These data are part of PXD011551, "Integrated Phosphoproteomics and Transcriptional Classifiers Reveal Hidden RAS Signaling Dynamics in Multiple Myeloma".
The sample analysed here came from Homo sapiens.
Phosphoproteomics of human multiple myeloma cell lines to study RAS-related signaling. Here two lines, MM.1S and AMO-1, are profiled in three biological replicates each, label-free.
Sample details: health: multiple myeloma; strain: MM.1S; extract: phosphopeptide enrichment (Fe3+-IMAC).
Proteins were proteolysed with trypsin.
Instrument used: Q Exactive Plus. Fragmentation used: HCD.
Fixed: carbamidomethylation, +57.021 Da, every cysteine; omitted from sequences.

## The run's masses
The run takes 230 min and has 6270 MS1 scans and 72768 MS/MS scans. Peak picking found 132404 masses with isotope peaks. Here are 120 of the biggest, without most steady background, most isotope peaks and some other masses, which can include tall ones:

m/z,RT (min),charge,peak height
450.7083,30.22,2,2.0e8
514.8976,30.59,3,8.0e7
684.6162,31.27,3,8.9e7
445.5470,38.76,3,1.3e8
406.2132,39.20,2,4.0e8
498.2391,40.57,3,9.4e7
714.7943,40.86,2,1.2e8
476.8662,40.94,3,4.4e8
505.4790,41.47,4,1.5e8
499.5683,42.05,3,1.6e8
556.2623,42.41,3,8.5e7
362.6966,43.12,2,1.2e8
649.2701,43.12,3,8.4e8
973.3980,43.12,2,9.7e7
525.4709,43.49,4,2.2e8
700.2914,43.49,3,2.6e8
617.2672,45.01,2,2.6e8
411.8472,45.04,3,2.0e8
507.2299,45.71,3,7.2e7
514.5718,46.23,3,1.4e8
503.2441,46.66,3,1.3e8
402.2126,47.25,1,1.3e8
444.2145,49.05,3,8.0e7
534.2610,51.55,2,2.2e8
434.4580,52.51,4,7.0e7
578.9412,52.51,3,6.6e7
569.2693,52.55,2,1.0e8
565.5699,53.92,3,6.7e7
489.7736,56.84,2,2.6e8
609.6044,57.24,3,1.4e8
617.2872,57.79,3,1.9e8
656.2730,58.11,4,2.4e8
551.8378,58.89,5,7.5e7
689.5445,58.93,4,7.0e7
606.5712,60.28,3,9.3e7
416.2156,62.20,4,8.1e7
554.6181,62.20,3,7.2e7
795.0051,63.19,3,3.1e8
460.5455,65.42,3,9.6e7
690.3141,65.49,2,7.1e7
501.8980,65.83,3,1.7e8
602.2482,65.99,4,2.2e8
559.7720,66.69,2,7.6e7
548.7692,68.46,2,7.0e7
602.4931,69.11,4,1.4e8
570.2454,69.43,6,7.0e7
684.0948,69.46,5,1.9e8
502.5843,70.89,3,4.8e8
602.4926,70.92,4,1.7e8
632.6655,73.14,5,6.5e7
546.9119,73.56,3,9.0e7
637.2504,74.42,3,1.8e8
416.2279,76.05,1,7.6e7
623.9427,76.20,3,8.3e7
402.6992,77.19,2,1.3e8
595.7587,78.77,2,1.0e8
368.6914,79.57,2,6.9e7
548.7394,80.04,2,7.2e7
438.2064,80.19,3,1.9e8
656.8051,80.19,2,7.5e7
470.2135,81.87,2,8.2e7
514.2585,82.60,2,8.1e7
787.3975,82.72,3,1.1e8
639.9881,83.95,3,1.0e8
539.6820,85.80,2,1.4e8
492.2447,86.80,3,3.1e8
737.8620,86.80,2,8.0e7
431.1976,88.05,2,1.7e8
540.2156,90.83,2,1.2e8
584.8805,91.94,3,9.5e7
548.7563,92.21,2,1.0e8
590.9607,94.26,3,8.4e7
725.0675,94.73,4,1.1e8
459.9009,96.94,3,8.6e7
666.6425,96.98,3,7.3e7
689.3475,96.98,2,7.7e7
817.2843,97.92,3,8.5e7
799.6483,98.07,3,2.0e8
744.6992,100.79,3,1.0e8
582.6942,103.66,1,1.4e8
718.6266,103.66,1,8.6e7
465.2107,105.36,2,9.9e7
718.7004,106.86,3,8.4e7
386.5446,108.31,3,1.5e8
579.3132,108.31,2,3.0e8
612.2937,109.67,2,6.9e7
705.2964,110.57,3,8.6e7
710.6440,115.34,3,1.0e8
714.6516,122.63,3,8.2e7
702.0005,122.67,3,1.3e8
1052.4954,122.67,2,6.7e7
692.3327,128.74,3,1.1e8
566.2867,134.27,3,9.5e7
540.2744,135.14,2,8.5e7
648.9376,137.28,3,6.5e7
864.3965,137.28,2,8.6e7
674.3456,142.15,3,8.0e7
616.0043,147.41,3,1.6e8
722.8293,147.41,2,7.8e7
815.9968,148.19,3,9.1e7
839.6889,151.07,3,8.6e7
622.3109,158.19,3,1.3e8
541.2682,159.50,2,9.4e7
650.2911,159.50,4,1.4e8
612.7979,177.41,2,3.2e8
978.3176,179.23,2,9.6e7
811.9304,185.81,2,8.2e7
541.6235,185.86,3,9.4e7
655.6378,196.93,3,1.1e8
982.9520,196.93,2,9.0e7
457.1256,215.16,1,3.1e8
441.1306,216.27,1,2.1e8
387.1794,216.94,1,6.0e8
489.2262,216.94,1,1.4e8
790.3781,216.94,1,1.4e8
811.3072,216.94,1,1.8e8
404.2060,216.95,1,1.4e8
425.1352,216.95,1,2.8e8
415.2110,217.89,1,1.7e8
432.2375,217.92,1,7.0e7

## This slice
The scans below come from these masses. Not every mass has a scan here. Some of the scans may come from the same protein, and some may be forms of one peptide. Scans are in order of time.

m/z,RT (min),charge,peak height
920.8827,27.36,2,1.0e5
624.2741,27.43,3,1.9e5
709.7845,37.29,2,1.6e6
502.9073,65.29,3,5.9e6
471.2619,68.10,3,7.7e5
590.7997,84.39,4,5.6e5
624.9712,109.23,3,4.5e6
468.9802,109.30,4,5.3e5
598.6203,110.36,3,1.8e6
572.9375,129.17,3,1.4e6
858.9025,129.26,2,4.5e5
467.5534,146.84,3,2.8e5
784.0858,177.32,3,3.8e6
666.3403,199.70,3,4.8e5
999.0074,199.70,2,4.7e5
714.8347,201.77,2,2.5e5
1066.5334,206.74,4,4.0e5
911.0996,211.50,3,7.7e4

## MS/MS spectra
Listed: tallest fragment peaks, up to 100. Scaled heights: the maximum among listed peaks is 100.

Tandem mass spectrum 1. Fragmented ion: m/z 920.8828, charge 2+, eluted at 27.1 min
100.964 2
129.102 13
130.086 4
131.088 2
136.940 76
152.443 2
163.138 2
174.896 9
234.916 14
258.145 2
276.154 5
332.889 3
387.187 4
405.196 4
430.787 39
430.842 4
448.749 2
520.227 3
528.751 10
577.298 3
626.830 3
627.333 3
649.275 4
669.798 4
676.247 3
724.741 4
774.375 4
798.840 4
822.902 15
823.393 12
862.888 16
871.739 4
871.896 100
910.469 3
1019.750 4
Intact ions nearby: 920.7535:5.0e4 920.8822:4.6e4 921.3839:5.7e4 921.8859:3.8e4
Best match: AVKRPNEDS(ph)DEDEEK
P(correct): 90%
Interpreted peaks: y1-H2O+ (129.102) | y1-NH3+ (130.086) | y2-H2O+ (258.145) | y2+ (276.154) | y3-H2O+ (387.187) | y3+ (405.196) | y4+ (520.227) | b12-H3PO4++ (669.798) | b14-H3PO4++ (798.840) | prec-H3PO4++ (871.896) | b8+ (910.469)

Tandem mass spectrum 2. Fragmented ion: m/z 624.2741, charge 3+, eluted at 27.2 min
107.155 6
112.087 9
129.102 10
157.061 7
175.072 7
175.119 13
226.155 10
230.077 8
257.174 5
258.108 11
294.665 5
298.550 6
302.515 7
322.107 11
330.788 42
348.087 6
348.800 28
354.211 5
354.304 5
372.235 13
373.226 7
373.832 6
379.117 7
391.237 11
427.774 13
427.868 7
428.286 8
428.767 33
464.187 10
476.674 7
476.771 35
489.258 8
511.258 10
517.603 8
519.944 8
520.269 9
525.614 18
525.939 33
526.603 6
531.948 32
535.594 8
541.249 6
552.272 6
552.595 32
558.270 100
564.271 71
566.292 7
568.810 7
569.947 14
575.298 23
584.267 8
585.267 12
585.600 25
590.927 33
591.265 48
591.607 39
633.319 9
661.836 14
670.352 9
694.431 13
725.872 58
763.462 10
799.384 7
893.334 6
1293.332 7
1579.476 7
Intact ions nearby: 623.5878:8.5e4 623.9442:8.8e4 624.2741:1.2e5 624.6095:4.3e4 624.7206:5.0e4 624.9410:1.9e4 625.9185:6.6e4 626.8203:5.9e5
Best match: SKRPPKSPEEEGQM(ox)S(ph)S selected as M+1
P(correct): 75%
Runners-up: SKRPPKSPEEEGQM(ox)SS(ph) selected as M+1 (15%)
The fragments leave the site open.
Interpreted peaks for the leading candidate: Imm-R-NH3 (112.087) | y2-H3PO4+ (175.072) | y3-H3PO4+ (322.107) | b3+ (372.235) | b7++ (391.237) | b10++ (568.810) | b11++ (633.319) | b12++ (661.836) | b6+ (694.431) | b13++ (725.872) | b7-H2O+ (763.462) | b14++ (799.384)

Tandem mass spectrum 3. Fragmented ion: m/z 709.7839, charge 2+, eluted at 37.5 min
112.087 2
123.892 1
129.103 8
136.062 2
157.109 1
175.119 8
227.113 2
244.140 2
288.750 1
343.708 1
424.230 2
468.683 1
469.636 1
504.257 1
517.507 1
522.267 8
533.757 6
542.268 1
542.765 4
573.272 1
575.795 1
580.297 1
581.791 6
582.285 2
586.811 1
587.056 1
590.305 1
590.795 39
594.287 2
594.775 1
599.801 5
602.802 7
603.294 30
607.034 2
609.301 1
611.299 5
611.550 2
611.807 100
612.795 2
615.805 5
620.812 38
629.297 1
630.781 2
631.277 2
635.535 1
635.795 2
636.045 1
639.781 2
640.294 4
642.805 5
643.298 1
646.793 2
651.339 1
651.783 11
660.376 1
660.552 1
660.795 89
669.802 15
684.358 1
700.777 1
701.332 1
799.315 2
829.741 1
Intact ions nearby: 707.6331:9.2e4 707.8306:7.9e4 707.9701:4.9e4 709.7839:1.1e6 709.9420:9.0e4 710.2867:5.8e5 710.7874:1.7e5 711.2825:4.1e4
Best match: SRYS(ph)RS(ph)PYSR
P(correct): 30%
Runners-up: SRY(ph)S(ph)RSPYSR (25%); SRY(ph)SRS(ph)PYSR (15%); S(ph)RYS(ph)RSPYSR (10%)
The fragments leave the site open.
Interpreted peaks for the leading candidate: Imm-R-NH3 (112.087) | y1-H2O+ (157.109) | y1+ (175.119) | b2-NH3+ (227.113) | b2+ (244.140) | y4-H2O+ (504.257) | y4+ (522.267) | prec-H3PO4++ (660.795) | prec-H2O++ (700.777) | b6-H3PO4+ (799.315)

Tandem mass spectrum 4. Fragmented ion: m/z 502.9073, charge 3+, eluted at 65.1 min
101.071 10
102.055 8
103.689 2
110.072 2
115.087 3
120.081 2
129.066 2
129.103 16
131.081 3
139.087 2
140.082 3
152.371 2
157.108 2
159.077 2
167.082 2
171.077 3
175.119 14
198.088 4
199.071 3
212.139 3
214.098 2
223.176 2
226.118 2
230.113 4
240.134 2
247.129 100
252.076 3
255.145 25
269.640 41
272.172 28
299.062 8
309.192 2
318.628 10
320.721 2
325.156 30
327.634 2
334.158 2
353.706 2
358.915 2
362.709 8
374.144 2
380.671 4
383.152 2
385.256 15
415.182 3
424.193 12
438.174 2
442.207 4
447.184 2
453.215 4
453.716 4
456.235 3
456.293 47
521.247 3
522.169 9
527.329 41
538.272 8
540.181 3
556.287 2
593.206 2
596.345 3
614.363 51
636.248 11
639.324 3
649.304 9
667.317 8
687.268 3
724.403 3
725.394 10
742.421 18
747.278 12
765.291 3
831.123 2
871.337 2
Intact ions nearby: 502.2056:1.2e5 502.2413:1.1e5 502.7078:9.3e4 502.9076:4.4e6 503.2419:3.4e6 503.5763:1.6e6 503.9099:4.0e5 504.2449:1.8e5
Best match: ESRS(ph)PQQSAALPR
P(correct): 50%
Runners-up: ES(ph)RSPQQSAALPR (50%)
The fragments leave the site open.
Interpreted peaks for the leading candidate: Imm-Q (101.071) | a1+ (102.055) | int SA-CO (131.081) | y1-H2O+ (157.108) | int SA (159.077) | y1+ (175.119) | b2-H2O+ (199.071) | int PQ (226.118) | int SAA (230.113) | y2-NH3+ (255.145) | y2+ (272.172) | b6-H3PO4++ (334.158) | y7-H2O++ (362.709) | b6-H2O++ (374.144) | b6++ (383.152) | y3+ (385.256) | b7-H2O++ (438.174) | b4-H3PO4+ (442.207) | b7++ (447.184) | y4+ (456.293) | b4-H2O+ (522.169) | y5+ (527.329) | b4+ (540.181) | y6-H2O+ (596.345) | y6+ (614.363) | b6-H3PO4+ (667.317) | y7-H2O+ (724.403) | y7-NH3+ (725.394) | y7+ (742.421) | b6-H2O+ (747.278) | b6+ (765.291)

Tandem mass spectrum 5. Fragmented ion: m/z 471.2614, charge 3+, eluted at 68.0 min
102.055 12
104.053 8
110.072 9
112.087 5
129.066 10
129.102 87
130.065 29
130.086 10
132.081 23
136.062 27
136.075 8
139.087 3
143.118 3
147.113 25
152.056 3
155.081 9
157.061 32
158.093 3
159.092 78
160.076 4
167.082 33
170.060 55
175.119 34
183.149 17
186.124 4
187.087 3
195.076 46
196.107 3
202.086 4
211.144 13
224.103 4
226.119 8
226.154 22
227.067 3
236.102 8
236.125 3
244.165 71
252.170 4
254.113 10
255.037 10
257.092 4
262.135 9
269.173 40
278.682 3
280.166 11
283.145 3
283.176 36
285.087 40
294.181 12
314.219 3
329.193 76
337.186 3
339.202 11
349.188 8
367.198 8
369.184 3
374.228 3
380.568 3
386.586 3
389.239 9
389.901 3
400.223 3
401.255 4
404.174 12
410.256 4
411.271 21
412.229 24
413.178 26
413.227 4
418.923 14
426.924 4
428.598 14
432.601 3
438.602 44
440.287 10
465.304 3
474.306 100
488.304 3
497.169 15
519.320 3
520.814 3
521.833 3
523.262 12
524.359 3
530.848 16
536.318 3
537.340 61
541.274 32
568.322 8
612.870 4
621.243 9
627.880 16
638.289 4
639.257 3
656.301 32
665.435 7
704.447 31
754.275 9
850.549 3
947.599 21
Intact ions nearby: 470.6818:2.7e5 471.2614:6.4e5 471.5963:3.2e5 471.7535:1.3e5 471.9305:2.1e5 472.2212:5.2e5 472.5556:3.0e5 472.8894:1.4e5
Best match: SS(ph)PLPGKKPPVPK
P(correct): 65%
Runners-up: S(ph)SPLPGKKPPVPK (35%)
The fragments leave the site open.
Interpreted peaks for the leading candidate: y1-H2O+ (129.102) | y1-NH3+ (130.086) | y1+ (147.113) | b2-H3PO4+ (157.061) | y2-H2O+ (226.154) | y2+ (244.165) | b3-H3PO4+ (254.113) | b2+ (255.037) | y5++ (269.173) | int PGK (283.176) | int PPV (294.181) | int GKK (314.219) | b4-H3PO4+ (367.198) | y11+++ (386.586) | b8-H3PO4++ (389.239) | int PGKK (411.271) | prec-H3PO4+++ (438.602) | y4+ (440.287) | y9++ (474.306) | y10++ (530.848) | y5+ (537.340) | y6+ (665.435) | y8+ (850.549) | y9+ (947.599)

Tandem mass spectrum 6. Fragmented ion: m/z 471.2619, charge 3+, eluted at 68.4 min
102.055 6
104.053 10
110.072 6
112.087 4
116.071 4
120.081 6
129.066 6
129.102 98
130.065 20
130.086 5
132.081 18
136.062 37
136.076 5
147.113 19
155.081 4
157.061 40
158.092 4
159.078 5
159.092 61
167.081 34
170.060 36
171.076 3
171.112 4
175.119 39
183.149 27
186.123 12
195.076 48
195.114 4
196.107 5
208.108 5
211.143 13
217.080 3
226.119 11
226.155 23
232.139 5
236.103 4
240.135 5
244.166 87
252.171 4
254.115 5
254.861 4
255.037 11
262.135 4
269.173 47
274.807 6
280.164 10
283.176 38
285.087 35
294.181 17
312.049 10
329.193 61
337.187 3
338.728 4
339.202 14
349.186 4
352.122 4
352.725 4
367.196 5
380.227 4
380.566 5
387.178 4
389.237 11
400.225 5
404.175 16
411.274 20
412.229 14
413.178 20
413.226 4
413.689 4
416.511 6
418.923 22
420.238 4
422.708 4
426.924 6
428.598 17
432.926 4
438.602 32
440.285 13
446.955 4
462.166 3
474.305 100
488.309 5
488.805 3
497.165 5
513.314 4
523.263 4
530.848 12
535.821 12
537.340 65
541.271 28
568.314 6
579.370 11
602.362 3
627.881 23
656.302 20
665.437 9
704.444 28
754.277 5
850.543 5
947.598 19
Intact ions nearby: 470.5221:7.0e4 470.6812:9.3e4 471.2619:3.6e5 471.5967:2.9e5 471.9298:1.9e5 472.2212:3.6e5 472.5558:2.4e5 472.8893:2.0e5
Best match: SS(ph)PLPGKKPPVPK
P(correct): 65%
Runners-up: S(ph)SPLPGKKPPVPK (30%)
The fragments leave the site open.
Interpreted peaks for the leading candidate: y1-H2O+ (129.102) | y1-NH3+ (130.086) | y1+ (147.113) | b2-H3PO4+ (157.061) | y2-H2O+ (226.155) | y2+ (244.166) | b3-H3PO4+ (254.115) | b2+ (255.037) | y5++ (269.173) | int PGK (283.176) | int PPV (294.181) | b4-H3PO4+ (367.196) | b8-H3PO4++ (389.237) | int PGKK (411.274) | prec-H3PO4+++ (438.602) | y4+ (440.285) | y9++ (474.305) | y10++ (530.848) | b11-H3PO4++ (535.821) | y5+ (537.340) | y11++ (579.370) | y6+ (665.437) | y8+ (850.543) | y9+ (947.598)

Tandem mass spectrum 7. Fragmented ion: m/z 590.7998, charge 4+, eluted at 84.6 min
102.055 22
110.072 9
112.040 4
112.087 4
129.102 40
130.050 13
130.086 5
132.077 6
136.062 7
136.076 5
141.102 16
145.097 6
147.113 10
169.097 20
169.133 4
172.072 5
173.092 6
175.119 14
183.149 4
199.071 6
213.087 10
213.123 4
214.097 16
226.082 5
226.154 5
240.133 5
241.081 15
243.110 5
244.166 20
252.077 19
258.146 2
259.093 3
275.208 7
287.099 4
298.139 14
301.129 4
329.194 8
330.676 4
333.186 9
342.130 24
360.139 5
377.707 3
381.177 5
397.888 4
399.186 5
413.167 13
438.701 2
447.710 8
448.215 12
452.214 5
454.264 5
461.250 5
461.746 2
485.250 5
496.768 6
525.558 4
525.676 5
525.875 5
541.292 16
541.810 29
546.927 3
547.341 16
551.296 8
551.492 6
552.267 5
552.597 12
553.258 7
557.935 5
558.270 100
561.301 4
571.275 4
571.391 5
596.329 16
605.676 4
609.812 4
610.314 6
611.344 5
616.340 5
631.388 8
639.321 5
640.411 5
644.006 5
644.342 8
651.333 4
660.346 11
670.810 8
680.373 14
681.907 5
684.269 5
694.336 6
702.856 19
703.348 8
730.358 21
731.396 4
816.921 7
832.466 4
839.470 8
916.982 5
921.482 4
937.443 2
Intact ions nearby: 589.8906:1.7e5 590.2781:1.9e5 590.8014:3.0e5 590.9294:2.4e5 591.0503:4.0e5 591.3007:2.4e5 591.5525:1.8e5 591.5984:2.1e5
Best match: no peptide assigned

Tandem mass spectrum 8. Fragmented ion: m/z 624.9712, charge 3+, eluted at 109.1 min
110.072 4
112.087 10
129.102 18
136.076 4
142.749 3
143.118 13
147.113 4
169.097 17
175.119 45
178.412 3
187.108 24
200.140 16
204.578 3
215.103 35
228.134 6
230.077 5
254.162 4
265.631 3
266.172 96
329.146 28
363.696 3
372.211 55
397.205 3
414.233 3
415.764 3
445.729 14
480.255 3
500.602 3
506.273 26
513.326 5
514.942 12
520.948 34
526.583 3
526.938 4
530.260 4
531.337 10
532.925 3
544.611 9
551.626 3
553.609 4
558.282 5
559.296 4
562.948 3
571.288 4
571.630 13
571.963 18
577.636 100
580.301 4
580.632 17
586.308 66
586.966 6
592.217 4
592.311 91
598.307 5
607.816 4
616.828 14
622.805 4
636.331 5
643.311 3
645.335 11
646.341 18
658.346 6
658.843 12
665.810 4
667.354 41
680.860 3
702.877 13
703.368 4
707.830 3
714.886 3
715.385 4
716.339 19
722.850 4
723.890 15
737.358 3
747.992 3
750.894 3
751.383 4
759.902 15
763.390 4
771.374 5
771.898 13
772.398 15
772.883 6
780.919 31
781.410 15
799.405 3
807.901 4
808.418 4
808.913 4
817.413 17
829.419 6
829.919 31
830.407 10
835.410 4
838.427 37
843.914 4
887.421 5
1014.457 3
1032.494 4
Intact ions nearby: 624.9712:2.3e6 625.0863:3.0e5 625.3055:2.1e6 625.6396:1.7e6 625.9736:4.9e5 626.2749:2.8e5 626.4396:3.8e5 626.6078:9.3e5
Best match: VDNLTYRTS(ph)PDSLRR
P(correct): 90%
Runners-up: VDNLTYRT(ph)SPDSLRR (10%)
The fragments leave the site open.
Interpreted peaks for the leading candidate: Imm-R-NH3 (112.087) | Imm-Y (136.076) | y1+ (175.119) | a2+ (187.108) | int NL-CO (200.140) | b2+ (215.103) | int NL (228.134) | int DN (230.077) | y4++ (266.172) | b3+ (329.146) | y6-NH3++ (363.696) | y6++ (372.211) | y4-H2O+ (513.326) | y4+ (531.337) | y13+++ (553.609) | prec-H3PO4+++ (592.311) | y10-H3PO4++ (616.828) | b11-H3PO4++ (622.805) | y10++ (665.810) | y11-H3PO4++ (667.354) | y11-NH3++ (707.830) | y11++ (716.339) | b13-H3PO4++ (722.850) | y12-H3PO4++ (723.890) | y12++ (772.883) | y13-H3PO4++ (780.919) | y14-H3PO4++ (838.427) | y14++ (887.421)

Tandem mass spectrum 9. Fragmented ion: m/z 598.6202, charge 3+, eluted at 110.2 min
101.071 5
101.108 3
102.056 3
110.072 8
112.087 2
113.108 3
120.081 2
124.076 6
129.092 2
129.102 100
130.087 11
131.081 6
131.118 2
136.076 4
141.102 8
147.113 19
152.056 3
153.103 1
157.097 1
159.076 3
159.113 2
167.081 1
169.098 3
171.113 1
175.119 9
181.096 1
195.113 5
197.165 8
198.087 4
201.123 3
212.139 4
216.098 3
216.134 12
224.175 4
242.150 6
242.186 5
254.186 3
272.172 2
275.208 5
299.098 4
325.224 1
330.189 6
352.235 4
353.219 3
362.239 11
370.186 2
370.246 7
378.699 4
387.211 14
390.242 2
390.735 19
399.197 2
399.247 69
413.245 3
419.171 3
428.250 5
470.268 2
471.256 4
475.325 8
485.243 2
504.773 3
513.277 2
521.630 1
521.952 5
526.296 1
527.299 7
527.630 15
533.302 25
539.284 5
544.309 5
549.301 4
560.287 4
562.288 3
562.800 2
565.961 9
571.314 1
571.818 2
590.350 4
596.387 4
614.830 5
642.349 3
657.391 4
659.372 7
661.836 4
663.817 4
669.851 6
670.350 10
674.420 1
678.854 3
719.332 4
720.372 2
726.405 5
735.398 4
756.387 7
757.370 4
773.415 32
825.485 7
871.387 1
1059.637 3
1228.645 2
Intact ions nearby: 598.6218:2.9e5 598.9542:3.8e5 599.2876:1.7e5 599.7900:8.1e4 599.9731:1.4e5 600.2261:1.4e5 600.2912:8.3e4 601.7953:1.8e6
Best match: KIQSSLS(ph)VNS(ph)DISKK
P(correct): 99%
Interpreted peaks: Imm-Q (101.071) | a1+ (101.108) | y1-H2O+ (129.102) | y1-NH3+ (130.087) | y1+ (147.113) | b2-H2O+ (224.175) | b2+ (242.186) | y2+ (275.208) | y6-H3PO4++ (330.189) | b3-H2O+ (352.235) | b3-NH3+ (353.219) | y3+ (362.239) | b3+ (370.246) | y7-H3PO4++ (387.211) | b8-H3PO4++ (413.245) | b9-H3PO4++ (470.268) | y4+ (475.325) | b5-H2O+ (526.296) | b5+ (544.309) | prec-H3PO4+++ (565.961) | y5+ (590.350) | b6+ (657.391) | y6-H3PO4+ (659.372) | y12-H3PO4++ (663.817) | y7-H3PO4+ (773.415) | b8-H3PO4+ (825.485) | y7+ (871.387)

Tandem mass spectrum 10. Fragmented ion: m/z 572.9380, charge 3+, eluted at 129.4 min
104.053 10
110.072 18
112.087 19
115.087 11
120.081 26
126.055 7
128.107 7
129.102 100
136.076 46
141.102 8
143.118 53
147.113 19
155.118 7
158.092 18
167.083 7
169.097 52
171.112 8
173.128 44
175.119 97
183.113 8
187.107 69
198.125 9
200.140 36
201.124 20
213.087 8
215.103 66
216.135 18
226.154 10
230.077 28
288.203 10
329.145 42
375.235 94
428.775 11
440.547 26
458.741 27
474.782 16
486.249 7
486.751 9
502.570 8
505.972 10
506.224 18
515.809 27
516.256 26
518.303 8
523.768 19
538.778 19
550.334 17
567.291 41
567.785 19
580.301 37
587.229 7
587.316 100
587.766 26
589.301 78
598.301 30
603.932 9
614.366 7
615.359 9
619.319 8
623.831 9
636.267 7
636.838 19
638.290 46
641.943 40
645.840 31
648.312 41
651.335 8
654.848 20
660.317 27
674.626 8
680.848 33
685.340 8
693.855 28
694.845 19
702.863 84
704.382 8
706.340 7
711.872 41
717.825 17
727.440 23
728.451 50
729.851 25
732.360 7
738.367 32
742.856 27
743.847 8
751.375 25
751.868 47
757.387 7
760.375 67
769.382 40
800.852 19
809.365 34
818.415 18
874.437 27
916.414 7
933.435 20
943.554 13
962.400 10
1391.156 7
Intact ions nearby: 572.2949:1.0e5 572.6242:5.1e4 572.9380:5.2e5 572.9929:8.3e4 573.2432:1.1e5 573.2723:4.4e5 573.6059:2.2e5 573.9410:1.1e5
Against scan 8, this peptide measures about 156.10 Da lighter. Recurring here: scan 8's b2+, b3+ and y1+. Shifted by that mass, divided by the ion's charge: scan 8's y4+ to 375.235 (y3+ here), y10++ to 587.766 (y9++ here), y11++ to 638.290 (y10++ here), y14++ to 809.365 (y13++ here).
Best match: VDNLTYRTS(ph)PDSLR
P(correct): 90%
Runners-up: VDNLTYRT(ph)SPDSLR (10%)
The fragments leave the site open.
Interpreted peaks for the leading candidate: Imm-R-NH3 (112.087) | Imm-Y (136.076) | y1-NH3+ (158.092) | int SL-CO (173.128) | y1+ (175.119) | int SL-H2O (183.113) | a2+ (187.107) | int SL (201.124) | int PD (213.087) | b2+ (215.103) | int DN (230.077) | y2+ (288.203) | b3+ (329.145) | y3+ (375.235) | y9-H3PO4++ (538.778) | y5+ (587.316) | y9++ (587.766) | y10-H3PO4++ (589.301) | y10++ (638.290) | y11-H3PO4++ (645.840) | y12-H3PO4++ (702.863) | b6+ (706.340) | y12-H2O++ (742.856) | y7-H3PO4+ (757.387) | y13-H3PO4++ (760.375) | y13-NH3++ (800.852) | y13++ (809.365)

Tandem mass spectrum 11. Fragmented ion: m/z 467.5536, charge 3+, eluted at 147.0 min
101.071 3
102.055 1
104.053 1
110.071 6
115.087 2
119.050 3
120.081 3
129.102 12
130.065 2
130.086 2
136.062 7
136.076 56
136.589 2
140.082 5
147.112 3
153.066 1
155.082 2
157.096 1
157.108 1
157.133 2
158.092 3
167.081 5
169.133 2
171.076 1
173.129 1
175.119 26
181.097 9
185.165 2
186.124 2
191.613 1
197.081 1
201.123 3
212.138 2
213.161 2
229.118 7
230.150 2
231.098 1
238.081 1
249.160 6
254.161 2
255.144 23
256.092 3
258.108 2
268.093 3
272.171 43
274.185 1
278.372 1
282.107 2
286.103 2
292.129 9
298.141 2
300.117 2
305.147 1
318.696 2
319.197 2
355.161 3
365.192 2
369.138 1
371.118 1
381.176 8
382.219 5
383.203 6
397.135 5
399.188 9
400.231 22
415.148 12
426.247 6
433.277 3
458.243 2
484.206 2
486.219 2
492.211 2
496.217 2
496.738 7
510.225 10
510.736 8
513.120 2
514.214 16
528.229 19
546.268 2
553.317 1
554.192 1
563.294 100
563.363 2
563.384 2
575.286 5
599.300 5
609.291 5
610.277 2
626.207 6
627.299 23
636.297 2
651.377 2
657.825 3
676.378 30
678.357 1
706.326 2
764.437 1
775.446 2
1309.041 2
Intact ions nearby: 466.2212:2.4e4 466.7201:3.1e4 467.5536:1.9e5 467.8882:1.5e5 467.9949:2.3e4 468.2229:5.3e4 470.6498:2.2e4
Best match: IDS(ph)TEVIYQPR
P(correct): 75%
Runners-up: IDST(ph)EVIYQPR (20%)
The fragments leave the site open.
Interpreted peaks for the leading candidate: Imm-Q (101.071) | Imm-E (102.055) | Imm-Y (136.076) | y2++ (136.589) | y1-H2O+ (157.108) | y1-NH3+ (158.092) | y1+ (175.119) | int VI-CO (185.165) | a2+ (201.123) | int VI (213.161) | b2+ (229.118) | int TE (231.098) | y2-H2O+ (254.161) | y2-NH3+ (255.144) | y2+ (272.171) | int YQ (292.129) | b3-H3PO4+ (298.141) | y3-H2O+ (382.219) | y3-NH3+ (383.203) | b4-H3PO4+ (399.188) | y3+ (400.231) | int DS(ph)TE (513.120) | b5-H3PO4+ (528.229) | y4-NH3+ (546.268) | y4+ (563.294) | b5+ (626.207) | b6-H3PO4+ (627.299) | y5+ (676.378) | y6+ (775.446)

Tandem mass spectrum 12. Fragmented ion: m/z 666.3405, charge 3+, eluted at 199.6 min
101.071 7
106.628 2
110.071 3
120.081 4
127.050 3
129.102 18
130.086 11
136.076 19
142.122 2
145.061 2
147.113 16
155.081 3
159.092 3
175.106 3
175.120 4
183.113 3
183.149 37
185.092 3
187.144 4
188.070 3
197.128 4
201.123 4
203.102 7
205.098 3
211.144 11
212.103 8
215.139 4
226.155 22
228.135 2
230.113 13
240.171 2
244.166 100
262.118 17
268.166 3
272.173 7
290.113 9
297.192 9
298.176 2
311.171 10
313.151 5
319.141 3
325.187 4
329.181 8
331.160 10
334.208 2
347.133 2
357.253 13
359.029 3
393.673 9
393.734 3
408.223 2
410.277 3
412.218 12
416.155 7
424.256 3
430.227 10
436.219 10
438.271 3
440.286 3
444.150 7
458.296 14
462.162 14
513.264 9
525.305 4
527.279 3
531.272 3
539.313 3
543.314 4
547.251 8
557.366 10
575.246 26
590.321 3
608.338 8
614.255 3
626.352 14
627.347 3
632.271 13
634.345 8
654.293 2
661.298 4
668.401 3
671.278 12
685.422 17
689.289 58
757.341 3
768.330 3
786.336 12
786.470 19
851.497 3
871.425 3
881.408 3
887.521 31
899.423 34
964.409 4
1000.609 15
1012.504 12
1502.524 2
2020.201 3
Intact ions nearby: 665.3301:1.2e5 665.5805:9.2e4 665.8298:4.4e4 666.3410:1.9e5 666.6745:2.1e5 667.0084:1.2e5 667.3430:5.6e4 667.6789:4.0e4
Best match: GS(ph)YGDLGGPIITTQVTIPK
P(correct): 99%
Interpreted peaks: Imm-Q (101.071) | b2-H3PO4+ (127.050) | y1-H2O+ (129.102) | y1-NH3+ (130.086) | Imm-Y (136.076) | y1+ (147.113) | int GP (155.081) | int TT-CO (175.106) | int VT-H2O (183.113) | int PI-CO (183.149) | int TT-H2O (185.092) | int IT-CO (187.144) | int IT-H2O (197.128) | int VT (201.123) | int TT (203.102) | int PI (211.144) | int GGP (212.103) | int IT (215.139) | y2-H2O+ (226.155) | int QV (228.135) | int TQ (230.113) | y2+ (244.166) | int GPI (268.166) | b3-H3PO4+ (290.113) | int TQV-H2O (311.171) | int TTQ-H2O (313.151) | int LGGP (325.187) | int TQV (329.181) | int TTQ (331.160) | y6-H2O++ (334.208) | b4-H3PO4+ (347.133) | y3+ (357.253) | y7++ (393.734) | int TTQV (430.227) | y4-H2O+ (440.286) | y4+ (458.296) | b5-H3PO4+ (462.162) | y5+ (557.366) | b6-H3PO4+ (575.246) | b7-H3PO4+ (632.271) | y6-NH3+ (668.401) | y6+ (685.422) | b8-H3PO4+ (689.289) | b9-H3PO4+ (786.336) | y7+ (786.470) | y8+ (887.521) | b10-H3PO4+ (899.423) | y9+ (1000.609) | b11-H3PO4+ (1012.504)

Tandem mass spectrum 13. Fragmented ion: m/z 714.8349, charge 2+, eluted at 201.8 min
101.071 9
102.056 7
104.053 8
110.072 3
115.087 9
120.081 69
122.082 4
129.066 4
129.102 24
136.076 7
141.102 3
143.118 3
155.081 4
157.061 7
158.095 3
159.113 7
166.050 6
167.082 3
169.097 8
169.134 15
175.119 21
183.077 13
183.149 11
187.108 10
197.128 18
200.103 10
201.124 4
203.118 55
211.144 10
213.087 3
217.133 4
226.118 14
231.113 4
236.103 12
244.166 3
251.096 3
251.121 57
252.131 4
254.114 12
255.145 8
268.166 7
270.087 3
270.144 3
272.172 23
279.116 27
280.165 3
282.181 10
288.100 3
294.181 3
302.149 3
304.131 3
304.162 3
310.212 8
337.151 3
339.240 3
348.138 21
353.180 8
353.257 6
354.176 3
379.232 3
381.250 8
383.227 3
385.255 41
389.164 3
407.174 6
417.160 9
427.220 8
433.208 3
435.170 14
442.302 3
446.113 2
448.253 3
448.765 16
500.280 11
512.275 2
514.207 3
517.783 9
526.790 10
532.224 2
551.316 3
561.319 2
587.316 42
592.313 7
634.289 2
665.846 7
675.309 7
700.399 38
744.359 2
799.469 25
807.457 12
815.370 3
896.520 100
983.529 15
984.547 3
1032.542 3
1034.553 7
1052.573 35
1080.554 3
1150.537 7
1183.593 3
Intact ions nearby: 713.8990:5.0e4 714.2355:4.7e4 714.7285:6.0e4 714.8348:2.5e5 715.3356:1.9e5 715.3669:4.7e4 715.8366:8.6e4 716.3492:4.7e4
Best match: FMS(ph)SPVLSDLPR
P(correct): 90%
Runners-up: FMSS(ph)PVLSDLPR (10%)
The fragments leave the site open.
Interpreted peaks for the leading candidate: Imm-M (104.053) | Imm-F (120.081) | y1-NH3+ (158.095) | int PV-CO (169.134) | y1+ (175.119) | int LP-CO (183.149) | int PV (197.128) | int LS (201.124) | int LP (211.144) | a2+ (251.121) | y2-NH3+ (255.145) | y2+ (272.172) | b2+ (279.116) | int PVL (310.212) | b3-H3PO4+ (348.138) | y3+ (385.255) | b4-H3PO4+ (435.170) | b3+ (446.113) | y8++ (448.765) | y4+ (500.280) | int PVLSD (512.275) | y10-H3PO4++ (526.790) | b5-H3PO4+ (532.224) | y5+ (587.316) | y11-H3PO4++ (592.313) | prec-H3PO4++ (665.846) | y6+ (700.399) | y7+ (799.469) | y8+ (896.520) | y10-H3PO4+ (1052.573) | y10+ (1150.537)

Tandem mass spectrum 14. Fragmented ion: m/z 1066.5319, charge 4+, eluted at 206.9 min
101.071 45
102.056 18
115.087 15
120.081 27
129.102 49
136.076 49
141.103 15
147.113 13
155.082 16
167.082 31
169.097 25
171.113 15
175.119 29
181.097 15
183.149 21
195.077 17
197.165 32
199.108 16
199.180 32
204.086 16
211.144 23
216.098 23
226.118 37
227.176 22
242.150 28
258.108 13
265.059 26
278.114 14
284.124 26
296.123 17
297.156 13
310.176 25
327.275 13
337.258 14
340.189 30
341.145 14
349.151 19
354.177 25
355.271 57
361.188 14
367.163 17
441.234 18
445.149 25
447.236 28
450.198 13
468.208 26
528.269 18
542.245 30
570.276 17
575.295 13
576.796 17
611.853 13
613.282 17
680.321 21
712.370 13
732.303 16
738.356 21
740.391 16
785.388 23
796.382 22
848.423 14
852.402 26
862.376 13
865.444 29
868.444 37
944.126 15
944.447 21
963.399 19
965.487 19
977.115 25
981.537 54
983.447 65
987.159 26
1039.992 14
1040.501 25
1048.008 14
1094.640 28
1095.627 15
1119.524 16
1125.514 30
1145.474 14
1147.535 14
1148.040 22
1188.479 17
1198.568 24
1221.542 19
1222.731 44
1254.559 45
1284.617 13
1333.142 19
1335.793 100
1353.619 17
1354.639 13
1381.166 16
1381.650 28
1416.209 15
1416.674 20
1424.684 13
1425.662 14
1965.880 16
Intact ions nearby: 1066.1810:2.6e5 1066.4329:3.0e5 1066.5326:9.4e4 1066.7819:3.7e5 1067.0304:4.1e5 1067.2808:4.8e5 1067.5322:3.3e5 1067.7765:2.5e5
Best match: KIIPTLEEGLQLPS(ph)PTATSQLPLESDAVECLNYQHYK
P(correct): 80%
Runners-up: KIIPTLEEGLQLPSPT(ph)ATSQLPLESDAVECLNYQHYK (10%); KIIPTLEEGLQLPSPTAT(ph)SQLPLESDAVECLNYQHYK (5%)
The fragments leave the site open.
Interpreted peaks for the leading candidate: Imm-Q (101.071) | Imm-E (102.056) | y1-H2O+ (129.102) | Imm-Y (136.076) | y1+ (147.113) | y2+ (310.176) | a3+ (327.275) | b3-H2O+ (337.258) | int PLE (340.189) | b3+ (355.271) | int PTLE (441.234) | y3+ (447.236) | int PLESD (542.245) | int PTLEE (570.276) | y4+ (575.295) | b11++ (611.853) | int PLESDA (613.282) | y5+ (738.356) | y6+ (852.402) | y7+ (965.487) | y16++ (983.447) | y17++ (1039.992) | y17++ 13C (1040.501) | b10+ (1094.640) | y8+ (1125.514) | y19++ (1147.535) | y19++ 13C (1148.040) | y9+ (1254.559) | b12+ (1335.793) | y10+ (1353.619) | y11+ (1424.684) | y16+ (1965.880)

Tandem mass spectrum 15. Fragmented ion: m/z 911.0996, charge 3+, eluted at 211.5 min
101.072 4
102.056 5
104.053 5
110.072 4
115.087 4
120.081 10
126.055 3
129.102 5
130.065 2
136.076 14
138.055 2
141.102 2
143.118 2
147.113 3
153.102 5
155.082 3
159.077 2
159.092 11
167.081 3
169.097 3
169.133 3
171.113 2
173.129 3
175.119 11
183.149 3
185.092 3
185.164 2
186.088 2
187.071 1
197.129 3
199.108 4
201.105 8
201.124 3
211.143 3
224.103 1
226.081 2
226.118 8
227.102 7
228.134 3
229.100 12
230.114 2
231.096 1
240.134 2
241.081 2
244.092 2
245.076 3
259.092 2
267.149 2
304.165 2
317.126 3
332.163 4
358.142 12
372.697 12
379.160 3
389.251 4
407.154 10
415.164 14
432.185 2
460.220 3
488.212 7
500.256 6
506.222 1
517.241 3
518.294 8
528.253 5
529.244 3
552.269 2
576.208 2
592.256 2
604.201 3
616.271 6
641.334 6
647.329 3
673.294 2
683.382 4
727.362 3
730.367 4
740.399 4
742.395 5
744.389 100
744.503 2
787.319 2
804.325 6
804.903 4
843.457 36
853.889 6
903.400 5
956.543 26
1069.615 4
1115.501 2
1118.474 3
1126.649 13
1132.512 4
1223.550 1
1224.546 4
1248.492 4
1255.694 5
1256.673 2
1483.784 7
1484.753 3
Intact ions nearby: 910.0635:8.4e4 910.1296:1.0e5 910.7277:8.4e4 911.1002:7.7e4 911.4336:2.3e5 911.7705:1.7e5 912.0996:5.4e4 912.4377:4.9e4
Best match: S(ph)SSYVQGMVTGAPMEGLLVPEETLR
P(correct): 40%
Runners-up: SSS(ph)YVQGMVTGAPMEGLLVPEETLR (35%); SS(ph)SYVQGMVTGAPMEGLLVPEETLR (20%)
The fragments leave the site open.
Interpreted peaks for the leading candidate: Imm-Q (101.072) | Imm-E (102.056) | Imm-M (104.053) | Imm-Y (136.076) | int AP-CO (141.102) | int GL-CO (143.118) | int TG (159.077) | int AP (169.097) | int VP-CO (169.133) | int GL (171.113) | int VT-CO (173.129) | y1+ (175.119) | int QG (186.088) | int EG (187.071) | int VP (197.129) | int PE-CO (199.108) | int PM-CO (201.105) | int VT (201.124) | int GAP (226.118) | int PE (227.102) | int VQ (228.134) | int PM (229.100) | int TGA (230.114) | int ET (231.096) | int EE-H2O (241.081) | b3-H3PO4+ (244.092) | int EE (259.092) | int QGM (317.126) | int MVT (332.163) | int PME (358.142) | y6++ (372.697) | y3+ (389.251) | b4-H3PO4+ (407.154) | int PMEG (415.164) | b5-H3PO4+ (506.222) | y4+ (518.294) | int PMEGL (528.253) | a5+ (576.208) | b5+ (604.201) | int PMEGLL (641.334) | y5+ (647.329) | y6-NH3+ (727.362) | y13++ (742.395) | y6+ (744.389) | y7+ (843.457) | y8+ (956.543) | y9+ (1069.615) | y10+ (1126.649) | b12+ (1248.492) | y11+ (1255.694) | y13+ (1483.784)

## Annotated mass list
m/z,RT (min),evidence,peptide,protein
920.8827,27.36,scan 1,AVKRPNEDS(ph)DEDEEK,CSTF3
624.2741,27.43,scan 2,SKRPPKSPEEEGQM(ox)S(ph)S selected as M+1 (site uncertain),SRSF8
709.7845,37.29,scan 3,SRYS(ph)RS(ph)PYSR (only a guess),"SRSF8, if the peptide is right"
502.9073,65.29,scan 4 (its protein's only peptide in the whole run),ESRS(ph)PQQSAALPR (site uncertain),NCAPH2 (rests on one peptide)
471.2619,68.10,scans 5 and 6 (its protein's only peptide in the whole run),SS(ph)PLPGKKPPVPK (site uncertain),LCP2 (rests on one peptide)
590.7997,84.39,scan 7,unassigned,-
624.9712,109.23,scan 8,VDNLTYRTS(ph)PDSLRR (site uncertain),SRSF8
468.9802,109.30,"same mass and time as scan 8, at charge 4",VDNLTYRTS(ph)PDSLRR (site uncertain),SRSF8
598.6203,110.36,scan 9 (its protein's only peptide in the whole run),KIQSSLS(ph)VNS(ph)DISKK,MDFIC (rests on one peptide)
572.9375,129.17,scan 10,VDNLTYRTS(ph)PDSLR (site uncertain),SRSF8
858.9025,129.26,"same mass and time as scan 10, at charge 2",VDNLTYRTS(ph)PDSLR (site uncertain),SRSF8
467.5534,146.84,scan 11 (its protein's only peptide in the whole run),IDS(ph)TEVIYQPR (site uncertain),STK11 (rests on one peptide)
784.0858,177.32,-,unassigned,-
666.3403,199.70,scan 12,GS(ph)YGDLGGPIITTQVTIPK,HNRNPK
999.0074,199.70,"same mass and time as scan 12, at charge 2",GS(ph)YGDLGGPIITTQVTIPK,HNRNPK
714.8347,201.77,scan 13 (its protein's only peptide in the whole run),FMS(ph)SPVLSDLPR (site uncertain),PRR5L (rests on one peptide)
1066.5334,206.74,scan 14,KIIPTLEEGLQLPS(ph)PTATSQLPLESDAVECLNYQHYK (site uncertain),HNRNPK
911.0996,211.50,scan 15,S(ph)SSYVQGMVTGAPMEGLLVPEETLR (site uncertain),ELF4

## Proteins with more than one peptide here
- Scans 2, 8 and 10: 3 peptides of Serine/arginine-rich splicing factor 8 (SRSF8, Q9BRL6). These scans cover residues 18-32 and 267-282 of its 282 residues. Scan 3 may belong here too.
- Scans 12 and 14: 2 peptides of Heterogeneous nuclear ribonucleoprotein K (HNRNPK, P61978). These scans cover residues 103-139 and 378-396 of its 463 residues.